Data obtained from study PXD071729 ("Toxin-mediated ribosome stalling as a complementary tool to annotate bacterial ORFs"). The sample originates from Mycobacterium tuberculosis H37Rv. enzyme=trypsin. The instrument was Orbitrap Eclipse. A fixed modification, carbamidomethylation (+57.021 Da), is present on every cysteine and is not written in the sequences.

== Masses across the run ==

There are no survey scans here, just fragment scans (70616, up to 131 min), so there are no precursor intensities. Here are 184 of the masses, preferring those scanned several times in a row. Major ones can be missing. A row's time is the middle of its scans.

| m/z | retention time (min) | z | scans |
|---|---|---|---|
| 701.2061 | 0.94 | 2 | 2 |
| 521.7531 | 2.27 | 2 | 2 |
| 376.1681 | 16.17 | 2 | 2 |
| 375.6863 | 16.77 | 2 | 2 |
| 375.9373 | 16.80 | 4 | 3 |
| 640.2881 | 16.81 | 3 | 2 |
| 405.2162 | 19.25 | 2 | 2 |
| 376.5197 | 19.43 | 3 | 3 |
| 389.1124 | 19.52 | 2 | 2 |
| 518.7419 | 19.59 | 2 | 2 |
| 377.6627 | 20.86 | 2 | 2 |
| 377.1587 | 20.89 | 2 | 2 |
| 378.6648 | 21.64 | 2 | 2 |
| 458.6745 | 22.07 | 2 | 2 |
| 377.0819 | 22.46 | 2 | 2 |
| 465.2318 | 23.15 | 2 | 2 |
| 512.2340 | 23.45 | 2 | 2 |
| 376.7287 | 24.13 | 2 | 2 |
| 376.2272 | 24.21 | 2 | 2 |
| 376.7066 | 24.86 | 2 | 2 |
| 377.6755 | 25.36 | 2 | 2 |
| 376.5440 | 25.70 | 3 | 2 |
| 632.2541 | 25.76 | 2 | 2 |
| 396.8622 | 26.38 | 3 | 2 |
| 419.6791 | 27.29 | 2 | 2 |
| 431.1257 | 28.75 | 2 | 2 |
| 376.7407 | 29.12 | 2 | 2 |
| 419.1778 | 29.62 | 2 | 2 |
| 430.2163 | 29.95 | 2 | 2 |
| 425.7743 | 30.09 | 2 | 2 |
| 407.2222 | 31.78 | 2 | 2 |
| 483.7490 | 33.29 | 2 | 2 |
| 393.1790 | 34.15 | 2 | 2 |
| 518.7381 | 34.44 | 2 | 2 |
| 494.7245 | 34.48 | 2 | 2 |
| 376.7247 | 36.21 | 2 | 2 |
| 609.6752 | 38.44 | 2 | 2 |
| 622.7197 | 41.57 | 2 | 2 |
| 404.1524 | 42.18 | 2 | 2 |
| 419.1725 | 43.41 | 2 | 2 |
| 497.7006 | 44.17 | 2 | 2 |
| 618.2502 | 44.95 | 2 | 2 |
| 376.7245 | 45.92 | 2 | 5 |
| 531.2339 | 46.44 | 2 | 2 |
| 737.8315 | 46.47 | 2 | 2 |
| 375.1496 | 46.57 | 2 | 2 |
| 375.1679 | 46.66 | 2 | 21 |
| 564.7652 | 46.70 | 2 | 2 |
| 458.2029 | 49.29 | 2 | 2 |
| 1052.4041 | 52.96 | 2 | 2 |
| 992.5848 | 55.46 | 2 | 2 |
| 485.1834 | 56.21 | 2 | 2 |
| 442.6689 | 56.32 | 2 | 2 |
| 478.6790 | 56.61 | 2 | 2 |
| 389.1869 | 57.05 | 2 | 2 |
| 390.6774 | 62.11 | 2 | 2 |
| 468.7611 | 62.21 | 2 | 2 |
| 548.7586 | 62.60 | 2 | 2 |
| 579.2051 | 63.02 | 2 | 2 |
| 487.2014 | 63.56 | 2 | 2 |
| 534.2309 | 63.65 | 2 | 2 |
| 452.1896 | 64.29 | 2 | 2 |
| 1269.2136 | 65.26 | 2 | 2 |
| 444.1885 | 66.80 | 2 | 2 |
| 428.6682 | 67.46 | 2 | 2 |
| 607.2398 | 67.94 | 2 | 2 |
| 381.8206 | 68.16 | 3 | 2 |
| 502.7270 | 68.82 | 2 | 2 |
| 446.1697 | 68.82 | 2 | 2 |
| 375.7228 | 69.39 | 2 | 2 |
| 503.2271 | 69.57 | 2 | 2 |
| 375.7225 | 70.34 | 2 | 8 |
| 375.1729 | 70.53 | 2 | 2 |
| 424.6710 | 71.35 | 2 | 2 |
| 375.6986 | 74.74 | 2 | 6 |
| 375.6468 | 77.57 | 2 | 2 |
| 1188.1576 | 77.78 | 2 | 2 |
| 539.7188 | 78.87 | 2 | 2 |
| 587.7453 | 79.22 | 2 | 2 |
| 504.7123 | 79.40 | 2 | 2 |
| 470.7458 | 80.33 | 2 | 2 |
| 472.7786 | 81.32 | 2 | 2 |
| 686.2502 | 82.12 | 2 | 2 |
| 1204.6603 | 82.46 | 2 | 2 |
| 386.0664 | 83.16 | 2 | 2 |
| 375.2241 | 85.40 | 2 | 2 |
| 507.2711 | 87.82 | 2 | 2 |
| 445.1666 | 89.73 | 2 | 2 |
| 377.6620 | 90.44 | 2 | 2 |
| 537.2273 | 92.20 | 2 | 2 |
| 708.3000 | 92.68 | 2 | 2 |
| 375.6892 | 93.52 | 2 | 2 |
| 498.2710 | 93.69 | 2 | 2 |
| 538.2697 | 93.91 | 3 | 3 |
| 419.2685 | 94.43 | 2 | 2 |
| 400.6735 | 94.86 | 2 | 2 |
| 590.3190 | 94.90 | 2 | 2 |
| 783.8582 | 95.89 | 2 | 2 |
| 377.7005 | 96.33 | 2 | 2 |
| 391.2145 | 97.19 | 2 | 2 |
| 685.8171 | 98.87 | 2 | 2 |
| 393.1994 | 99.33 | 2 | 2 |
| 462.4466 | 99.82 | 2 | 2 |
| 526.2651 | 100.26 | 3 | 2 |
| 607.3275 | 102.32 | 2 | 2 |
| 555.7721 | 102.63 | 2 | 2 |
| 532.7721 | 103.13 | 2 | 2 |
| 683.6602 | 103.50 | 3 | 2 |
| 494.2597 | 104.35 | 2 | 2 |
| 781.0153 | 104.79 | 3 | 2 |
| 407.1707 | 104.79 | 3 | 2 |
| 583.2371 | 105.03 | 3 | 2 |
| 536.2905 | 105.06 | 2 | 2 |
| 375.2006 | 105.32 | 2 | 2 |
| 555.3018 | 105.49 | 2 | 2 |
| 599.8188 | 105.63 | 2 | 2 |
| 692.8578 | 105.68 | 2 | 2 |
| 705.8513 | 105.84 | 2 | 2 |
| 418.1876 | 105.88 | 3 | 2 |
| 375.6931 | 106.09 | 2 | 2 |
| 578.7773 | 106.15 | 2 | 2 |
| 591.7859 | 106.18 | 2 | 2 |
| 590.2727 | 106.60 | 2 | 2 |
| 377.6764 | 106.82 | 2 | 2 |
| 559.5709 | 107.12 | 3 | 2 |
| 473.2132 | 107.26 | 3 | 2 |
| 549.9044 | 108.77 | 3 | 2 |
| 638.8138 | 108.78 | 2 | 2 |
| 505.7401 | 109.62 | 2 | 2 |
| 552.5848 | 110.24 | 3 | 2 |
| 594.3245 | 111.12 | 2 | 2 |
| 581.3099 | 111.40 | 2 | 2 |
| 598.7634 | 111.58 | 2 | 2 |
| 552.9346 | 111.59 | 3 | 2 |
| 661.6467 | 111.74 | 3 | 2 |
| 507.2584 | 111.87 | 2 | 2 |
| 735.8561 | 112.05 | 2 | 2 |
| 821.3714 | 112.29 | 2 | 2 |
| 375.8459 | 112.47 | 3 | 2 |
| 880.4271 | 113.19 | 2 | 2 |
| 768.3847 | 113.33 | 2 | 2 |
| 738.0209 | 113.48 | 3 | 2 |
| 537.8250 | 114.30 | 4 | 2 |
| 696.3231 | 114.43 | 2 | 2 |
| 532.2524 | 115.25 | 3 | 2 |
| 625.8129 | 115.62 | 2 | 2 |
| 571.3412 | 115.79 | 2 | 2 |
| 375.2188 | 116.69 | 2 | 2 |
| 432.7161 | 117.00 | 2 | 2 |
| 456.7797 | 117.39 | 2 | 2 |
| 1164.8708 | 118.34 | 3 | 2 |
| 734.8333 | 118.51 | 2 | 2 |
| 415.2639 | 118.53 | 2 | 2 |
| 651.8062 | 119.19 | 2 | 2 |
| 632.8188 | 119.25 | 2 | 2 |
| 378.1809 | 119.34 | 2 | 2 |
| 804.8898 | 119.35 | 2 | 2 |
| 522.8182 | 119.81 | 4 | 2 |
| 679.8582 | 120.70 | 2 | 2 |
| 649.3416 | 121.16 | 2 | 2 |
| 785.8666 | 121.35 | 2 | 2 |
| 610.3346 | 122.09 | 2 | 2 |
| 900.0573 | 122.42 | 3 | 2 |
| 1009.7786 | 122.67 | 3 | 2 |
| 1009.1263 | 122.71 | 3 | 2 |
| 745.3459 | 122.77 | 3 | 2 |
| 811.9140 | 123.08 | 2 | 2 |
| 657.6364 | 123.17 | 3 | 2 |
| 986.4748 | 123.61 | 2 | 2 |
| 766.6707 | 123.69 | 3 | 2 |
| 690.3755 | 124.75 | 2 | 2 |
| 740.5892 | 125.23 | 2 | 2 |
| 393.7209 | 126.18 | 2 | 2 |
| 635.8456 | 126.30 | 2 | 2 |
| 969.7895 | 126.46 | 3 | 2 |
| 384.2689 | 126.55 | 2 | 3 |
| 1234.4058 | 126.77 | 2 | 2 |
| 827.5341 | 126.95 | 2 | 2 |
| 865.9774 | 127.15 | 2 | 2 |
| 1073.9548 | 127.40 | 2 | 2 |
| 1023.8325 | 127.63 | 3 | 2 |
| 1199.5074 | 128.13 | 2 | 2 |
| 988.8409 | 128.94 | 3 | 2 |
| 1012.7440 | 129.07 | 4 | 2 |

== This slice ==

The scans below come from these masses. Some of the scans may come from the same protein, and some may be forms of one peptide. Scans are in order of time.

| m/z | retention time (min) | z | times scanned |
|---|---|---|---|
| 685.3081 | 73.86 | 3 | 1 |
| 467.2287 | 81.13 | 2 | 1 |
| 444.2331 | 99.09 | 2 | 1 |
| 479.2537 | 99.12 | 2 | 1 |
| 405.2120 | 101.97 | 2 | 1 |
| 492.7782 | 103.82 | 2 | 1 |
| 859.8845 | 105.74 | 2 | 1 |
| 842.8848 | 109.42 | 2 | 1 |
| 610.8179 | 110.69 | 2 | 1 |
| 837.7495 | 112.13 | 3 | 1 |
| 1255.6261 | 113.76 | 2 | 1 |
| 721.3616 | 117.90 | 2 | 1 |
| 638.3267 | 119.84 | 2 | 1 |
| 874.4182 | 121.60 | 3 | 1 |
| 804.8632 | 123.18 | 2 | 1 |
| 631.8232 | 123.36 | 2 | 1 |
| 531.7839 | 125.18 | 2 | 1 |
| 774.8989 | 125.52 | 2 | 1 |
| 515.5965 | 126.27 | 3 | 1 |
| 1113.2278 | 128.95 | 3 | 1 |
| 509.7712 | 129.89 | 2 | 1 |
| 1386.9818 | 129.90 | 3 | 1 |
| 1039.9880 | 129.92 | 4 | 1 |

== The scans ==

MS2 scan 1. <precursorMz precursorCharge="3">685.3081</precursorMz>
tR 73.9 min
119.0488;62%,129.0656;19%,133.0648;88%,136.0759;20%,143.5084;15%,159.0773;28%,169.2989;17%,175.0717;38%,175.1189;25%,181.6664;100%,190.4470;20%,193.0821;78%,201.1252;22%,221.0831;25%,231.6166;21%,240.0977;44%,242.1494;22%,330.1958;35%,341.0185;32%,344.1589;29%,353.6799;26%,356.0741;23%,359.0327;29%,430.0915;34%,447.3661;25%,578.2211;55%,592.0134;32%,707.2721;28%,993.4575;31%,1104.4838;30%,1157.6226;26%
Hits: unidentified

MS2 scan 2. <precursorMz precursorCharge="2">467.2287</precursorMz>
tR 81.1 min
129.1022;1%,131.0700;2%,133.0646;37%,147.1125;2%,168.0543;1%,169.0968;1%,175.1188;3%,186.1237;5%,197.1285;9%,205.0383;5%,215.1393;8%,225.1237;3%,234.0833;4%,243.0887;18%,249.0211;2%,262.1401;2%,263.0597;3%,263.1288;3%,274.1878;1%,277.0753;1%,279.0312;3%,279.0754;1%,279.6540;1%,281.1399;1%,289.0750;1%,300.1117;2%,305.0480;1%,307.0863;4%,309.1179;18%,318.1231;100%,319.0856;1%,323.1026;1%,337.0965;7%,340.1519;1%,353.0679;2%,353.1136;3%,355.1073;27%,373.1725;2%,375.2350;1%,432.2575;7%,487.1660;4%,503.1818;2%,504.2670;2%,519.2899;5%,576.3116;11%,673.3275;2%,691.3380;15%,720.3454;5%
Hits:
* NVTDIEDK (90%)
Labelled peaks:
* 129.10 = y1-H2O
* 147.11 = y1
* 186.12 = a2
* 262.14 = y2
* 373.17 = y3-H2O
* 504.27 = y4
* 720.35 = y6
Probable second peptide in the scan: ELDGSGTVR/2 at m/z 467.24, with y1 175.12, y2 274.19, y3 375.24, y4 432.26, y5 519.29, y6 576.31, y7 691.34

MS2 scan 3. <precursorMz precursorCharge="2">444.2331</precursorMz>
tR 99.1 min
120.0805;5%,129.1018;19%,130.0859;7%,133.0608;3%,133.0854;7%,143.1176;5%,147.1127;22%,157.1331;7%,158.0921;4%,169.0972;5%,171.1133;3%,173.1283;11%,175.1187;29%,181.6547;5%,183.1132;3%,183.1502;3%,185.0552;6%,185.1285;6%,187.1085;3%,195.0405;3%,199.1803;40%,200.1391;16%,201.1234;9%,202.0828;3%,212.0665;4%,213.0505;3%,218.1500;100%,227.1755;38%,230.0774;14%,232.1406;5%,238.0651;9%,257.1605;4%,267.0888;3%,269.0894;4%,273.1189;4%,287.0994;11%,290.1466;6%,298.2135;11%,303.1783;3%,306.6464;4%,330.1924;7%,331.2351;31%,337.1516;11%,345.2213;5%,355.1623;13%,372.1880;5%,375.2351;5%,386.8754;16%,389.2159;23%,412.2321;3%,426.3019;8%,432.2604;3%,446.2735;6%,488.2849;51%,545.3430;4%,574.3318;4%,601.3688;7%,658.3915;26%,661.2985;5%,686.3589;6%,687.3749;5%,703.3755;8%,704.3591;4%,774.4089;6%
Hits:
* DNGLVVDR (99%)
Labelled peaks:
* 158.09 = y1-NH3
* 175.12 = y1
* 202.08 = a2
* 212.07 = b2-H2O
* 213.05 = b2-NH3
* 230.08 = b2
* 269.09 = b3-H2O
* 273.12 = y2-NH3
* 287.10 = b3
* 290.15 = y2
* 372.19 = y3-NH3
* 389.22 = y3
* 488.28 = y4
* 601.37 = y5
* 658.39 = y6

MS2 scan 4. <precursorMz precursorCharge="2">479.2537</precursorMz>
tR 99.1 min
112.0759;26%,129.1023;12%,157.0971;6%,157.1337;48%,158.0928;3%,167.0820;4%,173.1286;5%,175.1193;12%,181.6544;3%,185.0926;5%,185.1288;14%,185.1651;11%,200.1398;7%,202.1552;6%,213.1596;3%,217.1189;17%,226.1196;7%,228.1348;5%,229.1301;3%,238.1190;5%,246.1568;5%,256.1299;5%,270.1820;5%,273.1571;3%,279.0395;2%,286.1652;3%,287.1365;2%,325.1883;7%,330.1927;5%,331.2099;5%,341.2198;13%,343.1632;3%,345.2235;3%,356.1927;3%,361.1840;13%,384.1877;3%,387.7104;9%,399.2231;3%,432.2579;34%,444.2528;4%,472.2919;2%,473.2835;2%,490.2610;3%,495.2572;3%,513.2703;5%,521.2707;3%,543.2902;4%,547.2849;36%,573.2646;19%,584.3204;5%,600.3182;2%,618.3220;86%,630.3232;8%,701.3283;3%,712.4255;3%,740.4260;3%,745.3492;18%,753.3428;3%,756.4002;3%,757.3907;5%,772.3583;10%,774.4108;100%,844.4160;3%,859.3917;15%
Hits:
* LVDSPDGVR (90%)
Labelled peaks:
* 158.09 = y1-NH3
* 175.12 = y1
* 185.17 = a2
* 213.16 = b2
* 331.21 = y3
* 543.29 = y5
* 630.32 = y6
* 745.35 = y7
* 844.42 = y8

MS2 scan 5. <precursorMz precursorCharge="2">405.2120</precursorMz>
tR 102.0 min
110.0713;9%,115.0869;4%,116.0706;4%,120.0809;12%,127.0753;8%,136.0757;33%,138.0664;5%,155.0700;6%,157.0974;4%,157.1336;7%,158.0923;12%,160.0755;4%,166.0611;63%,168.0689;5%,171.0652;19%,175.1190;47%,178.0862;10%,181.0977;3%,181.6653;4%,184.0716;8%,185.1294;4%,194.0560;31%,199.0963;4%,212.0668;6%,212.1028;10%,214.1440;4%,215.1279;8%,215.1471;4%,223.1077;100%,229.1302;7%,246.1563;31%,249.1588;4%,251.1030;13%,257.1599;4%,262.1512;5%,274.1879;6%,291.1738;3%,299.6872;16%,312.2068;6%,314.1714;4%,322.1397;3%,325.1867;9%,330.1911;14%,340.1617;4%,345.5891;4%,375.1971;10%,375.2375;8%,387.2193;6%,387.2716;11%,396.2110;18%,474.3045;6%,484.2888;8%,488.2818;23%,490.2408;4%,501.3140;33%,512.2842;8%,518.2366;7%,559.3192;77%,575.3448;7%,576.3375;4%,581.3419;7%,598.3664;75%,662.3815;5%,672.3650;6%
Hits:
* SYAIEAR (99%)
Labelled peaks:
* 136.08 = imm(Y)
* 157.13 = AI-CO internal
* 158.09 = y1-NH3
* 175.12 = y1
* 185.13 = AI internal
* 223.11 = a2
* 229.13 = y2-NH3
* 246.16 = y2
* 251.10 = b2
* 314.17 = AIE internal
* 322.14 = b3
* 375.20 = y3
* 488.28 = y4
* 559.32 = y5

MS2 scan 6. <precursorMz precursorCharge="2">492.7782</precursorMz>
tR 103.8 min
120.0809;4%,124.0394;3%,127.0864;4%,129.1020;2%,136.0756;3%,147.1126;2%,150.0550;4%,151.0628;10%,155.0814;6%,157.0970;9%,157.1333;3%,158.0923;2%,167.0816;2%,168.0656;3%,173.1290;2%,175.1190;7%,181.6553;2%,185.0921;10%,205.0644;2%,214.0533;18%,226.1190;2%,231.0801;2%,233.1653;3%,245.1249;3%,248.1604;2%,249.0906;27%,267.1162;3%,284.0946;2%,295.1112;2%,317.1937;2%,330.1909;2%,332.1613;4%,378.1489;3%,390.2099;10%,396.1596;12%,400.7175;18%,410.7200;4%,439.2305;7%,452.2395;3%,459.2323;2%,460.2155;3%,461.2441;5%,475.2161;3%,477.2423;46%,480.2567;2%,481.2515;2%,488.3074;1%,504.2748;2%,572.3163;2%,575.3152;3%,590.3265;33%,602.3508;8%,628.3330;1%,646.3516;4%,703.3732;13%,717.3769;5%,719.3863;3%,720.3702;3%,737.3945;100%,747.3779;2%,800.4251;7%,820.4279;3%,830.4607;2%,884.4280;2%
Hits:
* AIPGAAETVR (90%)
Labelled peaks:
* 157.13 = a2
* 158.09 = y1-NH3
* 175.12 = y1
* 400.72 = y8(2+)
* 504.27 = y4
* 575.32 = y5
* 646.35 = y6
* 703.37 = y7
* 800.43 = y8
Probable second peptide in the scan: TM[Oxidation]FISGASR/2 at m/z 493.24, with b2 249.09, y4 390.21, b3 396.16, y5 477.24, y6 590.33, y7 737.39, y8 884.43

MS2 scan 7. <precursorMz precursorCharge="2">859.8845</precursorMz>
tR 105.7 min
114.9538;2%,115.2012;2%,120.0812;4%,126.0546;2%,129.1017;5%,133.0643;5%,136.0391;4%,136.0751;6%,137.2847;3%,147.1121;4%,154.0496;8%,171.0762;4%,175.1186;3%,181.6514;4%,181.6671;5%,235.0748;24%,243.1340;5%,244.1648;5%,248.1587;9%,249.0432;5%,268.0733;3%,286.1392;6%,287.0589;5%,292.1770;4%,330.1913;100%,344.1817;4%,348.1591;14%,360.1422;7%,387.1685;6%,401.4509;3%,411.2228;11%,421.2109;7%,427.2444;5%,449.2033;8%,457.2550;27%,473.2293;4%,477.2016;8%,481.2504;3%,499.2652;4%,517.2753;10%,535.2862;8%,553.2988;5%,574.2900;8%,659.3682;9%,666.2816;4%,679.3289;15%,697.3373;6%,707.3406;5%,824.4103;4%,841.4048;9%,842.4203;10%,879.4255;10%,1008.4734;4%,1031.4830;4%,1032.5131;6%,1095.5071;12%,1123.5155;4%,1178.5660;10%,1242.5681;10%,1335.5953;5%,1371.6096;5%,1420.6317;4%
Hits:
* SM[Oxidation]LEFSETAM[Oxidation]QDAVK (99%)
Labelled peaks:
* 120.08 = imm(F)
* 129.10 = y1-H2O
* 147.11 = y1
* 171.08 = b2-CH4SO
* 235.07 = b2
* 348.16 = b3
* 449.20 = a4
* 477.20 = b4
* 707.34 = y6
* 879.43 = y8
* 1008.47 = y9
* 1095.51 = y10
* 1178.57 = y11-CH4SO
* 1242.57 = y11
* 1371.61 = y12

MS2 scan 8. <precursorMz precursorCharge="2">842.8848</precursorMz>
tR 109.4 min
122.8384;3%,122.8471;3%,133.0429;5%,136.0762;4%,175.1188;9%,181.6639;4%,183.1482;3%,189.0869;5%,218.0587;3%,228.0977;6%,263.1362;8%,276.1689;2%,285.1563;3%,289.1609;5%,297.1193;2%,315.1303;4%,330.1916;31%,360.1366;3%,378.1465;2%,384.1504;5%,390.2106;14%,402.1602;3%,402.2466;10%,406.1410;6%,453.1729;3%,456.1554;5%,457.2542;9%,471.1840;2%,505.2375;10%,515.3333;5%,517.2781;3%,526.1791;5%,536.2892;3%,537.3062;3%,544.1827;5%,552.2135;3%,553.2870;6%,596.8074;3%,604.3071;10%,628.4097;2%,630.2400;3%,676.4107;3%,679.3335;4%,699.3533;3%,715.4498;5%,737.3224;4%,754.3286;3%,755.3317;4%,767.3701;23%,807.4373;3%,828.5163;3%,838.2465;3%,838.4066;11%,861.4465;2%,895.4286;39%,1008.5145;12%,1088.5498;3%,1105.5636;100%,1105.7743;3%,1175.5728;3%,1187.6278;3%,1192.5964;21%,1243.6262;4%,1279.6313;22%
Hits:
* STGCSSPLGAYVDNTR (99%)
Labelled peaks:
* 133.04 = imm(C(cam))
* 136.08 = imm(Y)
* 175.12 = y1
* 189.09 = b2
* 218.06 = GC internal
* 228.10 = b3-H2O
* 276.17 = y2
* 378.15 = a4
* 390.21 = y3
* 406.14 = b4
* 505.24 = y4
* 553.29 = y10(2+)
* 596.81 = y11(2+)
* 604.31 = y5
* 767.37 = y6
* 838.41 = y7
* 895.43 = y8
* 1008.51 = y9
* 1088.55 = y10-NH3
* 1105.56 = y10
* 1175.57 = y11-NH3
* 1192.60 = y11
* 1279.63 = y12

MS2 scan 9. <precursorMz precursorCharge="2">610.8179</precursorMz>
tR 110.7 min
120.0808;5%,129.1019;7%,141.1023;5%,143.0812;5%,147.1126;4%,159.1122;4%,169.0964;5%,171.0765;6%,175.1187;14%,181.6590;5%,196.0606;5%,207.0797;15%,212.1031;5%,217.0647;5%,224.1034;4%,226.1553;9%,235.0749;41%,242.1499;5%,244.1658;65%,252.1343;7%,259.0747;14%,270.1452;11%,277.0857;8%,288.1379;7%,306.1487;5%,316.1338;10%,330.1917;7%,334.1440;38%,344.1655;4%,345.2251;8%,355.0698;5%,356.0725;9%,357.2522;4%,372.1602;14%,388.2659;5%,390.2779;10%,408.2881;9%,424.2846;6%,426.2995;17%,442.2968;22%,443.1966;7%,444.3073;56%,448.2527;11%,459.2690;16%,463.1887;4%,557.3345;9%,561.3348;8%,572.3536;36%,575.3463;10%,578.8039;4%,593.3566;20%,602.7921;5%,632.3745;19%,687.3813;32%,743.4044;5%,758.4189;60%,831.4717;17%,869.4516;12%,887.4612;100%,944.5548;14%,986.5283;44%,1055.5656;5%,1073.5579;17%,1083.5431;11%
Hits:
* EM[Oxidation]LAQAIATTR (99%)
Labelled peaks:
* 175.12 = y1
* 259.07 = b2-H2O
* 277.09 = b2
* 372.16 = b3-H2O
* 443.20 = b4-H2O
* 448.25 = y4
* 561.33 = y5
* 632.37 = y6
* 743.40 = y7-NH3
* 831.47 = y8
* 944.55 = y9
Probable second peptide in the scan: M[Oxidation]SVEADINGLR/2 at m/z 610.80, with b2 235.07, b3 334.14, y3 345.23, y4 459.27, b4 463.19, y5 572.35, y6 687.38, y7 758.42, y8 887.46, y9 986.53, y10 1073.56

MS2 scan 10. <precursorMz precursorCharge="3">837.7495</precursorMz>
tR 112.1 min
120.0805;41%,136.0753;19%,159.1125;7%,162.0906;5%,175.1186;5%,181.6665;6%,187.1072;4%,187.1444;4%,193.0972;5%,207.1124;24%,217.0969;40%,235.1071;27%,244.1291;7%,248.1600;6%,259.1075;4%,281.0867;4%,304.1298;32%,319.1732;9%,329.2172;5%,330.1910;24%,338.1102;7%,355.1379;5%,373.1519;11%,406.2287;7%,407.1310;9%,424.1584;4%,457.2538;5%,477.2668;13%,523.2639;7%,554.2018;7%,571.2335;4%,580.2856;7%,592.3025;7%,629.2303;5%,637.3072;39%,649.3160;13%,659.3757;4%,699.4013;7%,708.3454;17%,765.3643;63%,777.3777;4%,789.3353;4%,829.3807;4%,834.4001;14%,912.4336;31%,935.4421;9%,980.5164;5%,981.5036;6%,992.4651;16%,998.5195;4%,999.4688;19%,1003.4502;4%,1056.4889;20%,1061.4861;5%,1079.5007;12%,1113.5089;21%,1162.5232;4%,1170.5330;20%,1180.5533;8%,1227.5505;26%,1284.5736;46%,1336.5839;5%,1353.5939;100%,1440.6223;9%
Hits:
* SVGLGNVNGVTLGYTSGTGQGN[Deamidated]ASATK (98%)
Labelled peaks:
* 136.08 = imm(Y)
* 159.11 = a2
* 187.11 = b2
* 244.13 = b3
* 248.16 = y2
* 406.23 = y4
* 477.27 = y5
* 592.30 = y6
* 649.32 = y7
* 777.38 = y8
* 834.40 = y9
* 935.44 = y10
* 980.52 = b11-H2O
* 981.50 = b11-NH3
* 992.47 = y11
* 998.52 = b11
* 1061.49 = y12-H2O
* 1079.50 = y12
* 1162.52 = y13-H2O
* 1180.55 = y13

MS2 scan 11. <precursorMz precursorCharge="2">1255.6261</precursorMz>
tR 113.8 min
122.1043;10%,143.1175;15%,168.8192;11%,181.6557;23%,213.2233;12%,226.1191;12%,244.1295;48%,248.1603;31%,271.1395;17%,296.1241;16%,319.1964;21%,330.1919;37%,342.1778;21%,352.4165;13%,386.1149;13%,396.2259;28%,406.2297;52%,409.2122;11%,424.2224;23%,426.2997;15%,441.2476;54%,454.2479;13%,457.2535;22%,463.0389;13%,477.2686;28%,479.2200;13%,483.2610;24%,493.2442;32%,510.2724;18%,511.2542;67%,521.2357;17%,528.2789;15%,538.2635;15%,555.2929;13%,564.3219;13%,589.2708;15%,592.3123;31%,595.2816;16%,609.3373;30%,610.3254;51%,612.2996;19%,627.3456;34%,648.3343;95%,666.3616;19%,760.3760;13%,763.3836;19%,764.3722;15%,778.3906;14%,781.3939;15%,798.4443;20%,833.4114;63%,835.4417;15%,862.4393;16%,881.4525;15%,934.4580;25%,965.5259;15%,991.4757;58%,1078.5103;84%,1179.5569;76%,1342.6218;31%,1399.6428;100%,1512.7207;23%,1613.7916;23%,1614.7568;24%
Compared with scan 10, the neutral mass is about 0.99 Da lighter. The peaks in common include scan 10's b3, y2, y4 and y5. Moved by the same mass: scan 10's y7 to 648.33, y9 to 833.41, y10 to 934.46, y11 to 991.48, y12 to 1078.51.
Hits:
* SVGLGNVNGVTLGYTSGTGQGNASATK (99%)
Labelled peaks:
* 226.12 = b3-H2O
* 244.13 = b3
* 248.16 = y2
* 271.14 = GNV internal
* 319.20 = y3
* 342.18 = GLGN internal
* 396.23 = b5-H2O
* 406.23 = y4
* 477.27 = y5
* 510.27 = b6-H2O
* 511.25 = b6-NH3
* 528.28 = b6
* 609.34 = b7-H2O
* 610.33 = b7-NH3
* 627.35 = b7
* 648.33 = y7
* 833.41 = y9
* 934.46 = y10
* 991.48 = y11
* 1078.51 = y12
* 1179.56 = y13
* 1342.62 = y14
* 1399.64 = y15
* 1512.72 = y16
* 1613.79 = y17

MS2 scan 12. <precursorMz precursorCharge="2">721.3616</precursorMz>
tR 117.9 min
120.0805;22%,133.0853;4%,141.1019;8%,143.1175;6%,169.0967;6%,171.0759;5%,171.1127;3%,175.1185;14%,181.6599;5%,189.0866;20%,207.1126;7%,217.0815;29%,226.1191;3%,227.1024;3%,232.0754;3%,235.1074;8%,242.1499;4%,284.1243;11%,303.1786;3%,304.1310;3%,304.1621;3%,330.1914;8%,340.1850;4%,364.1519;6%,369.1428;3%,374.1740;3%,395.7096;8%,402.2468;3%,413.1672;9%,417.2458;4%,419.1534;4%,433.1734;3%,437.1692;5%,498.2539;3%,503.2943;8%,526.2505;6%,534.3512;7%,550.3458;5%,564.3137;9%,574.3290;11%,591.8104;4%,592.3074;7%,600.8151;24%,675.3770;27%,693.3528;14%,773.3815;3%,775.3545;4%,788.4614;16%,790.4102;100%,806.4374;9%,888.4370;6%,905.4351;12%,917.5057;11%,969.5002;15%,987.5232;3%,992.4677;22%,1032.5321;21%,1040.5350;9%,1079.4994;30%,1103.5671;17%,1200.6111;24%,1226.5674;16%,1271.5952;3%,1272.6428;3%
Hits:
* GIACAYLTNTTTR (90%)
Labelled peaks:
* 143.12 = a2
* 171.11 = b2
* 175.12 = y1
* 242.15 = b3
* 592.31 = y5
* 693.35 = y6
* 806.44 = y7
* 969.50 = y8
* 1040.54 = y9
* 1271.60 = y11
Probable second peptide in the scan: SEFSSDPEFIER/2 at m/z 721.83, with b2 217.08, y2 304.16, b3 364.15, y3 417.25, y4 564.31, y6 790.41, y7 905.44, y8 992.47, y9 1079.50, y10 1226.57

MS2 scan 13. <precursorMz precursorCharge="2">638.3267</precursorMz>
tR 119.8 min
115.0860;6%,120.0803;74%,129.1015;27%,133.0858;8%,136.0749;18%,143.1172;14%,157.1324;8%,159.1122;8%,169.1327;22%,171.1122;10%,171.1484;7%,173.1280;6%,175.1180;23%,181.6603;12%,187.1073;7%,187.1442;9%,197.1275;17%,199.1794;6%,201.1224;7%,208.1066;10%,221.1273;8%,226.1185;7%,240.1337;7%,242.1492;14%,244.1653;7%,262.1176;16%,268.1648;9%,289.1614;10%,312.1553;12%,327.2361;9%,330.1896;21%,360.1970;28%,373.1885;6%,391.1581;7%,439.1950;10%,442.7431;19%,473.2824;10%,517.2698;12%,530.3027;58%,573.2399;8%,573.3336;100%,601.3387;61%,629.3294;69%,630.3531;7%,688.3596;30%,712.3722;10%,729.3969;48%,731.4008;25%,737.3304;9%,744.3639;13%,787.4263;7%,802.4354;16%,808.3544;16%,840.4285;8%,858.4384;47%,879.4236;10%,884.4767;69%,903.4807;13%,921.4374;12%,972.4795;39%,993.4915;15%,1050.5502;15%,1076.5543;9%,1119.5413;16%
Hits:
* GVFNEQAGIANR (99%)
Labelled peaks:
* 120.08 = imm(F)
* 129.10 = a2
* 143.12 = GI-CO internal
* 171.11 = GI internal
* 175.12 = y1
* 242.15 = AGI internal
* 262.12 = FN internal
* 289.16 = y2
* 360.20 = y3
* 391.16 = FNE internal
* 473.28 = y4
* 530.30 = y5
* 601.34 = y6
* 712.37 = y7-NH3
* 729.40 = y7
* 840.43 = y8-H2O
* 858.44 = y8
* 972.48 = y9
* 1119.54 = y10

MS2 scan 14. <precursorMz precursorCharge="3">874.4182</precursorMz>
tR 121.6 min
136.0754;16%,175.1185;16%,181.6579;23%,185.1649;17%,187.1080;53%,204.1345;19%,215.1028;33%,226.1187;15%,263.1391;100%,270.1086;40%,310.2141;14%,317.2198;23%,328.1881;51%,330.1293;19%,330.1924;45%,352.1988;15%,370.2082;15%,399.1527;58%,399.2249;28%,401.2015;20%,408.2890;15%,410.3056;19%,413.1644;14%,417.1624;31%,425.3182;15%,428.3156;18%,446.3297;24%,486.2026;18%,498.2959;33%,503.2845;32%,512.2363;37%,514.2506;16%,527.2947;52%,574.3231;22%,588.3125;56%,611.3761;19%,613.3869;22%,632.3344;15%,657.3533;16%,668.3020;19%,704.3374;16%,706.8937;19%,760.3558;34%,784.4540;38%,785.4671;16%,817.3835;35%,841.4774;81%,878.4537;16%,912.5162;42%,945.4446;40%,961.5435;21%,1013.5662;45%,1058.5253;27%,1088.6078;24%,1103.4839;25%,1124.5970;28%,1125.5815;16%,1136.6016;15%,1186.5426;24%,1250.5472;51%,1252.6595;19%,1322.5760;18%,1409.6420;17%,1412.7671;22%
Hits:
* DVDSIYSSPMAADQQTAGPLAGELGK (90%)
Labelled peaks:
* 136.08 = imm(Y)
* 187.11 = a2
* 204.13 = y2
* 215.10 = b2
* 226.12 = AGP internal
* 317.22 = y3
* 330.13 = b3
* 399.15 = b4-H2O
* 417.16 = b4
* 486.20 = PMAAD internal
* 503.28 = y5
* 512.24 = b5-H2O
* 574.32 = y6
* 784.45 = y8
* 841.48 = y9
* 912.52 = y10
* 1013.57 = y11
* 1124.60 = y12-NH3
* 1252.66 = y13-NH3

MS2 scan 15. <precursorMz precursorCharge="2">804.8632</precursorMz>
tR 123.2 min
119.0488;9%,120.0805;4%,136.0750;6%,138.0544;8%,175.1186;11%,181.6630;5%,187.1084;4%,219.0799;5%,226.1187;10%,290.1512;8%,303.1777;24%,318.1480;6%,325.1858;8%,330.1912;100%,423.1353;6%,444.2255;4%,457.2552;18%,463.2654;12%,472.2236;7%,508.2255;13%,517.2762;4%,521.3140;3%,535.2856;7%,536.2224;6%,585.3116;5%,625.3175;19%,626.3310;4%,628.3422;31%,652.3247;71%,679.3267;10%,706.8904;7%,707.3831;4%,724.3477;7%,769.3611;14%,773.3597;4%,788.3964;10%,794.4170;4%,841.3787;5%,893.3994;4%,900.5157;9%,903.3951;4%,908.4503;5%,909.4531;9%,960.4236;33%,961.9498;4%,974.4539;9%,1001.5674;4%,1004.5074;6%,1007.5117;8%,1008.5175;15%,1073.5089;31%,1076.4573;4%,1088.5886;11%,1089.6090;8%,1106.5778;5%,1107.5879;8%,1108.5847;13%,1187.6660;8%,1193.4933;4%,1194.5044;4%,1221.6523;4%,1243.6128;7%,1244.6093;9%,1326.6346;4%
Hits:
* AM[Oxidation]M[Oxidation]GILGCDPLDQR (99%)
Labelled peaks:
* 175.12 = y1
* 219.08 = b2
* 303.18 = y2
* 318.15 = M[Oxidation]GI internal
* 423.14 = b4
* 444.23 = ILGC internal
* 472.22 = b5-CH4SO
* 508.23 = a5
* 536.22 = b5
* 585.31 = b6-CH4SO
* 628.34 = y5
* 903.40 = y7
* 960.42 = y8
* 1073.51 = y9
* 1243.61 = y11
* 1244.61 = y11 iso1

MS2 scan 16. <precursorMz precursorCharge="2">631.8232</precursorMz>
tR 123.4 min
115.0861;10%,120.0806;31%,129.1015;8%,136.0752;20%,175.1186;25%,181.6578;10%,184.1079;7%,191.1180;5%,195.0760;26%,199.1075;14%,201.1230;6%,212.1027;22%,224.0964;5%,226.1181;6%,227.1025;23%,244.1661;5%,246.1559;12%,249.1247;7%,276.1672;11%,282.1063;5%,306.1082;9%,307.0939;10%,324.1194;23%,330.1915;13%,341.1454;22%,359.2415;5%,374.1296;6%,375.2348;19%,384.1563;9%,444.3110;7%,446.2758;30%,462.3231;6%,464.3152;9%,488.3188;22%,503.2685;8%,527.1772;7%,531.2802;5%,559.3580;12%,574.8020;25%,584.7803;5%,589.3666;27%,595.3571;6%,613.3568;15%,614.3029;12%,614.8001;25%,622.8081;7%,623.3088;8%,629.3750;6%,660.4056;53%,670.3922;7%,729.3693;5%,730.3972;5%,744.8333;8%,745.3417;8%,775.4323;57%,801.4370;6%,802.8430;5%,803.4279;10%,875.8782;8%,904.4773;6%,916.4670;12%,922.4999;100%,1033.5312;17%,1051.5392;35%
Hits:
* NPEFDATLVTR (99%)
Labelled peaks:
* 120.08 = imm(F)
* 175.12 = y1
* 184.11 = a2
* 195.08 = b2-NH3
* 199.11 = PE-CO internal
* 201.12 = VT internal
* 212.10 = b2
* 227.10 = PE internal
* 276.17 = y2
* 324.12 = b3-NH3
* 341.15 = b3
* 375.23 = y3
* 488.32 = y4
* 574.80 = y10(2+)
* 589.37 = y5
* 623.31 = precursor-NH3(2+)
* 660.41 = y6
* 775.43 = y7
* 922.50 = y8
* 1033.53 = y9-H2O
* 1051.54 = y9

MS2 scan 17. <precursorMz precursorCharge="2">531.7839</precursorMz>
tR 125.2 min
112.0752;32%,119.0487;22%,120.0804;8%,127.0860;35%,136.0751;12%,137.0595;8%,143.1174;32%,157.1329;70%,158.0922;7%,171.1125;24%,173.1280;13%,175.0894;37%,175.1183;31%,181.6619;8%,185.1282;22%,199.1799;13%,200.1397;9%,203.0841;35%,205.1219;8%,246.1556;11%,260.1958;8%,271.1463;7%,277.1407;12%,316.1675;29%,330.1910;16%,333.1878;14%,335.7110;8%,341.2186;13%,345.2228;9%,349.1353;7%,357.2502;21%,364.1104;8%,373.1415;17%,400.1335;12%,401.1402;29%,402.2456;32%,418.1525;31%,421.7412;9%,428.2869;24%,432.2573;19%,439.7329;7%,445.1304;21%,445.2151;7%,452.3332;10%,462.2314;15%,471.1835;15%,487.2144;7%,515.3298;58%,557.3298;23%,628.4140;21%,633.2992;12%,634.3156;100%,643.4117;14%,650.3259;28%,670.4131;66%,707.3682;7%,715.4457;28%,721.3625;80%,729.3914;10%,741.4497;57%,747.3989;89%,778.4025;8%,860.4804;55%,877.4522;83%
Hits:
* AMILTAEGTR (99%)
Labelled peaks:
* 158.09 = y1-NH3
* 175.09 = a2
* 175.12 = y1
* 203.08 = b2
* 316.17 = b3
* 333.19 = y3
* 421.74 = y8-H2O(2+)
* 462.23 = y4
* 634.32 = y6
* 729.39 = y7-H2O
* 747.40 = y7
* 860.48 = y8

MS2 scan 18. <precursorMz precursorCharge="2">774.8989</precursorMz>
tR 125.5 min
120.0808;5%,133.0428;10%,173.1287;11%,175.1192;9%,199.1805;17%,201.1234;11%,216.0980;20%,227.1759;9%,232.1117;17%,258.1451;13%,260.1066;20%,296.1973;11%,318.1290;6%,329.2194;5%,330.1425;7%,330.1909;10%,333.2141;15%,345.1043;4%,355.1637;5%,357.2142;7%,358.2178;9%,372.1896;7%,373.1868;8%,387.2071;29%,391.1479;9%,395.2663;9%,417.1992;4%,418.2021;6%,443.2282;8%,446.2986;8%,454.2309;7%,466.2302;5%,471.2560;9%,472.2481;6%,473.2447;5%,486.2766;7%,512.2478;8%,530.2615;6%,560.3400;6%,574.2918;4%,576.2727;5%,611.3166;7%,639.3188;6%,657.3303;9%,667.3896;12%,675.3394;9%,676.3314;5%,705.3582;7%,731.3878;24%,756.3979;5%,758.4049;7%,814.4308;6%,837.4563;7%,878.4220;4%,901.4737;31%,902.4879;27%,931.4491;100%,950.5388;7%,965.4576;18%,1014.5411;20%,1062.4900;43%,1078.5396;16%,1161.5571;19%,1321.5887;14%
Hits:
* SLGNVLSM[Oxidation]PAM[Oxidation]LQR (99%)
Labelled peaks:
* 173.13 = a2
* 175.12 = y1
* 201.12 = b2
* 258.15 = b3
* 355.16 = b4-NH3
* 372.19 = b4
* 454.23 = b5-NH3
* 471.26 = b5
* 667.39 = y6-CH4SO
* 731.39 = y6
* 878.42 = y7
* 965.46 = y8
* 1014.54 = y9-CH4SO
* 1078.54 = y9
Probable second peptide in the scan: LICVMPENTSVER/2 at m/z 774.38, with b2 227.18, b3 387.21, b4 486.28, y6 705.36, y8 931.45, y9 1062.49, y10 1161.56, y11 1321.59

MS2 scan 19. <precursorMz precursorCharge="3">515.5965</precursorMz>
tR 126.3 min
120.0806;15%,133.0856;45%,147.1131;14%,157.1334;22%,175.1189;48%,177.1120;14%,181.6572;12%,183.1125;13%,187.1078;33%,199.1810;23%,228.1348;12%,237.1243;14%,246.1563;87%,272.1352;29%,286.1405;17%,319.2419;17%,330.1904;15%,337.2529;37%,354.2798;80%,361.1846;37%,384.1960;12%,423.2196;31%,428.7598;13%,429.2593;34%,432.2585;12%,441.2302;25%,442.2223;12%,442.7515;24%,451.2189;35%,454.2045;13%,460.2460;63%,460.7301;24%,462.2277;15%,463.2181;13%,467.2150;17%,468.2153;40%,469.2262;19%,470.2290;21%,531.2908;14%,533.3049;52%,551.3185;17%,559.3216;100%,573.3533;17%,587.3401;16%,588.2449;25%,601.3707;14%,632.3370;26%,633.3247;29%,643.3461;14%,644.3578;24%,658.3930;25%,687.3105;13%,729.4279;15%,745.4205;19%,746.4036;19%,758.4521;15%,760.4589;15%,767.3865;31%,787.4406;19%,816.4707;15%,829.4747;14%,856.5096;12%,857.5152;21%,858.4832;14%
Hits:
* ALDCGAVEAVVVDAR (99%)
Labelled peaks:
* 157.13 = a2
* 175.12 = y1
* 228.13 = GAV internal
* 246.16 = y2
* 286.14 = VDA internal
* 361.18 = y3
* 460.25 = y4
* 559.32 = y5
* 588.24 = b6
* 658.39 = y6
* 687.31 = b7
* 729.43 = y7

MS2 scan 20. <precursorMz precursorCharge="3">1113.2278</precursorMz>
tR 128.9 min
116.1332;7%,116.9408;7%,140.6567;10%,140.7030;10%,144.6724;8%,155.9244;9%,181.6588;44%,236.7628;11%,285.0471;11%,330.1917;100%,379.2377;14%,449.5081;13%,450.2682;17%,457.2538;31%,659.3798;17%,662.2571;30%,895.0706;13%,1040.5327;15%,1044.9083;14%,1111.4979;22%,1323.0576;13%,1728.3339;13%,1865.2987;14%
Hits: not identified

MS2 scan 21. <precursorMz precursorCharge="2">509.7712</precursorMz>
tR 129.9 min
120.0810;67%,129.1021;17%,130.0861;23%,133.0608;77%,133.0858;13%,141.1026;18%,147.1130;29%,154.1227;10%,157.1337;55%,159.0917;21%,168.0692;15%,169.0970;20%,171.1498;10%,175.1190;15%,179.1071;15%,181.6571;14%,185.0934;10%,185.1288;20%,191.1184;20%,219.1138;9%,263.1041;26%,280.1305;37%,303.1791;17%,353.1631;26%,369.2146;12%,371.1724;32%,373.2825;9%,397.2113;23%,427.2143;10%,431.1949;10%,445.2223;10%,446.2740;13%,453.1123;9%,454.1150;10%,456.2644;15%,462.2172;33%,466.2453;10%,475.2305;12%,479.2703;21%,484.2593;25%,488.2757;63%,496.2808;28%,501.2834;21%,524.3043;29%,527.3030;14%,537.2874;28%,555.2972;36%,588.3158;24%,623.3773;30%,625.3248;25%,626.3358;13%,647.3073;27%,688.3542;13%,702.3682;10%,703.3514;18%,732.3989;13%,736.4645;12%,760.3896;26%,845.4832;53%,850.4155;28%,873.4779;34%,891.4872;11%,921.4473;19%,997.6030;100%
Hits:
* ALPSWLAFN (99%)
Labelled peaks:
* 120.08 = imm(F)
* 133.06 = y1
* 157.13 = a2
* 159.09 = imm(W)
* 185.13 = b2
* 263.10 = y2-NH3
* 280.13 = y2
* 353.16 = PSW-H2O internal
* 369.21 = b4
* 371.17 = PSW internal
* 484.26 = LPSW internal
* 527.30 = a5
* 537.29 = b5-H2O
* 555.30 = b5
* 702.37 = PSWLAF internal

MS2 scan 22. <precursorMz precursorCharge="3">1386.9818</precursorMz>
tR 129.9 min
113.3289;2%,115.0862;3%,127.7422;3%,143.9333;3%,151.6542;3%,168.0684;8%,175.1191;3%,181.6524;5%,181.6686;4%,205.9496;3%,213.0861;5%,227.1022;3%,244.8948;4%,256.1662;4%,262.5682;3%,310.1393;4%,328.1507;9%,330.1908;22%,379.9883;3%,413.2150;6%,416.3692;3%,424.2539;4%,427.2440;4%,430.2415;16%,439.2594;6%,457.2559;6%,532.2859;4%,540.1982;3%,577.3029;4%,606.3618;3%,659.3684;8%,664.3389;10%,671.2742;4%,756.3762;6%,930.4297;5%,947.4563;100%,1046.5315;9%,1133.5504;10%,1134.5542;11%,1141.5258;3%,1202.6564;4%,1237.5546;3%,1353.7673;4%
Hits:
* GVVINPVLETSEIPETMPDPDTDDEGCLSVPGESFPTGR as its M+2 isotope (60%)
* other (40%)
Labelled peaks:
* 175.12 = y1
* 213.09 = PD internal
* 227.10 = PE internal
* 256.17 = b3
* 310.14 = PDP internal
* 328.15 = PET internal
* 413.22 = y4-NH3
* 424.25 = VINP internal
* 430.24 = y4
* 577.30 = y5
* 664.34 = y6
* 671.27 = PETMPD internal
* 930.43 = y9-NH3
* 947.46 = y9
* 1046.53 = y10
* 1133.55 = y11
* 1134.55 = y11 iso1

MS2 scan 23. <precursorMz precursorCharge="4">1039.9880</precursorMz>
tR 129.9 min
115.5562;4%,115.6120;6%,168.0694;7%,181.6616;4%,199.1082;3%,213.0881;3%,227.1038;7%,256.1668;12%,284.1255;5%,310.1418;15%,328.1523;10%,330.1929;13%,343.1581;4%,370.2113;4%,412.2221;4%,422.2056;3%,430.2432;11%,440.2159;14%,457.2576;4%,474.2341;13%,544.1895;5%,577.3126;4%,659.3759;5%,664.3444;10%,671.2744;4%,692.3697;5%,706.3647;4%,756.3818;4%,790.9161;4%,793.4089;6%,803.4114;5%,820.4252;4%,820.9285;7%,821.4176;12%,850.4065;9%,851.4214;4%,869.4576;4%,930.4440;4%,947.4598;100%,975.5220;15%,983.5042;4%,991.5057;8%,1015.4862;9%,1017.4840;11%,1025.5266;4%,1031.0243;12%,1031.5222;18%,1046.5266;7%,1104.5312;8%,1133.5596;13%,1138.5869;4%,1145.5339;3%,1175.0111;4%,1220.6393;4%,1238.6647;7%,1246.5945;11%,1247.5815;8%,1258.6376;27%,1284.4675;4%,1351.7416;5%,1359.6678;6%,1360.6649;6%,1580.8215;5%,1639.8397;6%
Hits:
* GVVINPVLETSEIPETMPDPDTDDEGCLSVPGESFPTGR (90%)
Labelled peaks:
* 256.17 = b3
* 284.13 = PGE internal
* 310.14 = PDP internal
* 328.15 = PET internal
* 430.24 = y4
* 474.23 = y9(2+)
* 544.19 = PDTDD internal
* 577.31 = y5
* 664.34 = y6
* 671.27 = PETMPD internal
* 850.41 = y8
* 930.44 = y9-NH3
* 947.46 = y9
* 1046.53 = y10
* 1133.56 = y11
* 1238.66 = b12
* 1351.74 = b13

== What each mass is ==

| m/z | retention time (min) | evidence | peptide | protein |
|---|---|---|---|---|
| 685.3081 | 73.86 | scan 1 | unknown | - |
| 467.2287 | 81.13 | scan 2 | NVTDIEDK | cysS |
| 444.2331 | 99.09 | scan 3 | DNGLVVDR | atsB |
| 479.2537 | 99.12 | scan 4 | LVDSPDGVR | ephD |
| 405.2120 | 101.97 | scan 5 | SYAIEAR | atsB |
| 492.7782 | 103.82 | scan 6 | AIPGAAETVR | Haloacid dehalogenase-like hydrolase domain-containing protein 2 (O33221) |
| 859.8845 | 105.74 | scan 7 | SM[Oxidation]LEFSETAM[Oxidation]QDAVK | cysS |
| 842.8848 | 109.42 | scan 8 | STGCSSPLGAYVDNTR | lprO |
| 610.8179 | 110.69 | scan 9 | EM[Oxidation]LAQAIATTR | lprO |
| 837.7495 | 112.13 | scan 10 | SVGLGNVNGVTLGYTSGTGQGN[Deamidated]ASATK | lpqH |
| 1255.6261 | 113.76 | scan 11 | SVGLGNVNGVTLGYTSGTGQGNASATK | lpqH |
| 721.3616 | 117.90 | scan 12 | GIACAYLTNTTTR | Haloacid dehalogenase-like hydrolase domain-containing protein 2 (O33221) |
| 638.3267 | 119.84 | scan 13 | GVFNEQAGIANR | ahpE |
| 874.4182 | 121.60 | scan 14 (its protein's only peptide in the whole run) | DVDSIYSSPMAADQQTAGPLAGELGK | lpqD (rests on one peptide) |
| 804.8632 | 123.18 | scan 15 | AM[Oxidation]M[Oxidation]GILGCDPLDQR | cysS |
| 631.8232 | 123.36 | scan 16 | NPEFDATLVTR | Probable nitronate monooxygenase (I6X5C5) |
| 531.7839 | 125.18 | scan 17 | AMILTAEGTR | Rv1488 |
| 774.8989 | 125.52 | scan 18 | SLGNVLSM[Oxidation]PAM[Oxidation]LQR | cysS |
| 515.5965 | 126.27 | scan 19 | ALDCGAVEAVVVDAR | argG |
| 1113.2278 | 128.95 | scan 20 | unknown | - |
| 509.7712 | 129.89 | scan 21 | ALPSWLAFN | lprO |
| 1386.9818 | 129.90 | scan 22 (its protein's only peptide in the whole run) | GVVINPVLETSEIPETMPDPDTDDEGCLSVPGESFPTGR as its M+2 isotope (uncertain) | def, if the peptide is right (rests on one peptide) |
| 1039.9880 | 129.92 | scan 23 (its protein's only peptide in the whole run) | GVVINPVLETSEIPETMPDPDTDDEGCLSVPGESFPTGR | def (rests on one peptide) |

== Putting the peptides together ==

- Scans 2, 7, 15 and 18: 4 peptides of Cysteine--tRNA ligase (cysS, P9WFW1). These scans cover residues 71-78, 271-284, 301-315 and 388-401 of its 469 residues.
- Scans 3 and 5: 2 peptides of Probable arylsulfatase AtsB (Aryl-sulfate sulphohydrolase) (Sulfatase) (atsB, O65931). These scans cover residues 801-807 and 916-923 of its 970 residues.
- Scans 6 and 12: 2 peptides of Haloacid dehalogenase-like hydrolase domain-containing protein 2 (Rv1225c, O33221). These scans cover residues 25-34 and 40-52 of its 276 residues.
- Scans 8, 9 and 21: 3 peptides of Possible lipoprotein LprO (lprO, O07423). These scans cover residues 49-59, 169-184 and 361-369 of its 369 residues.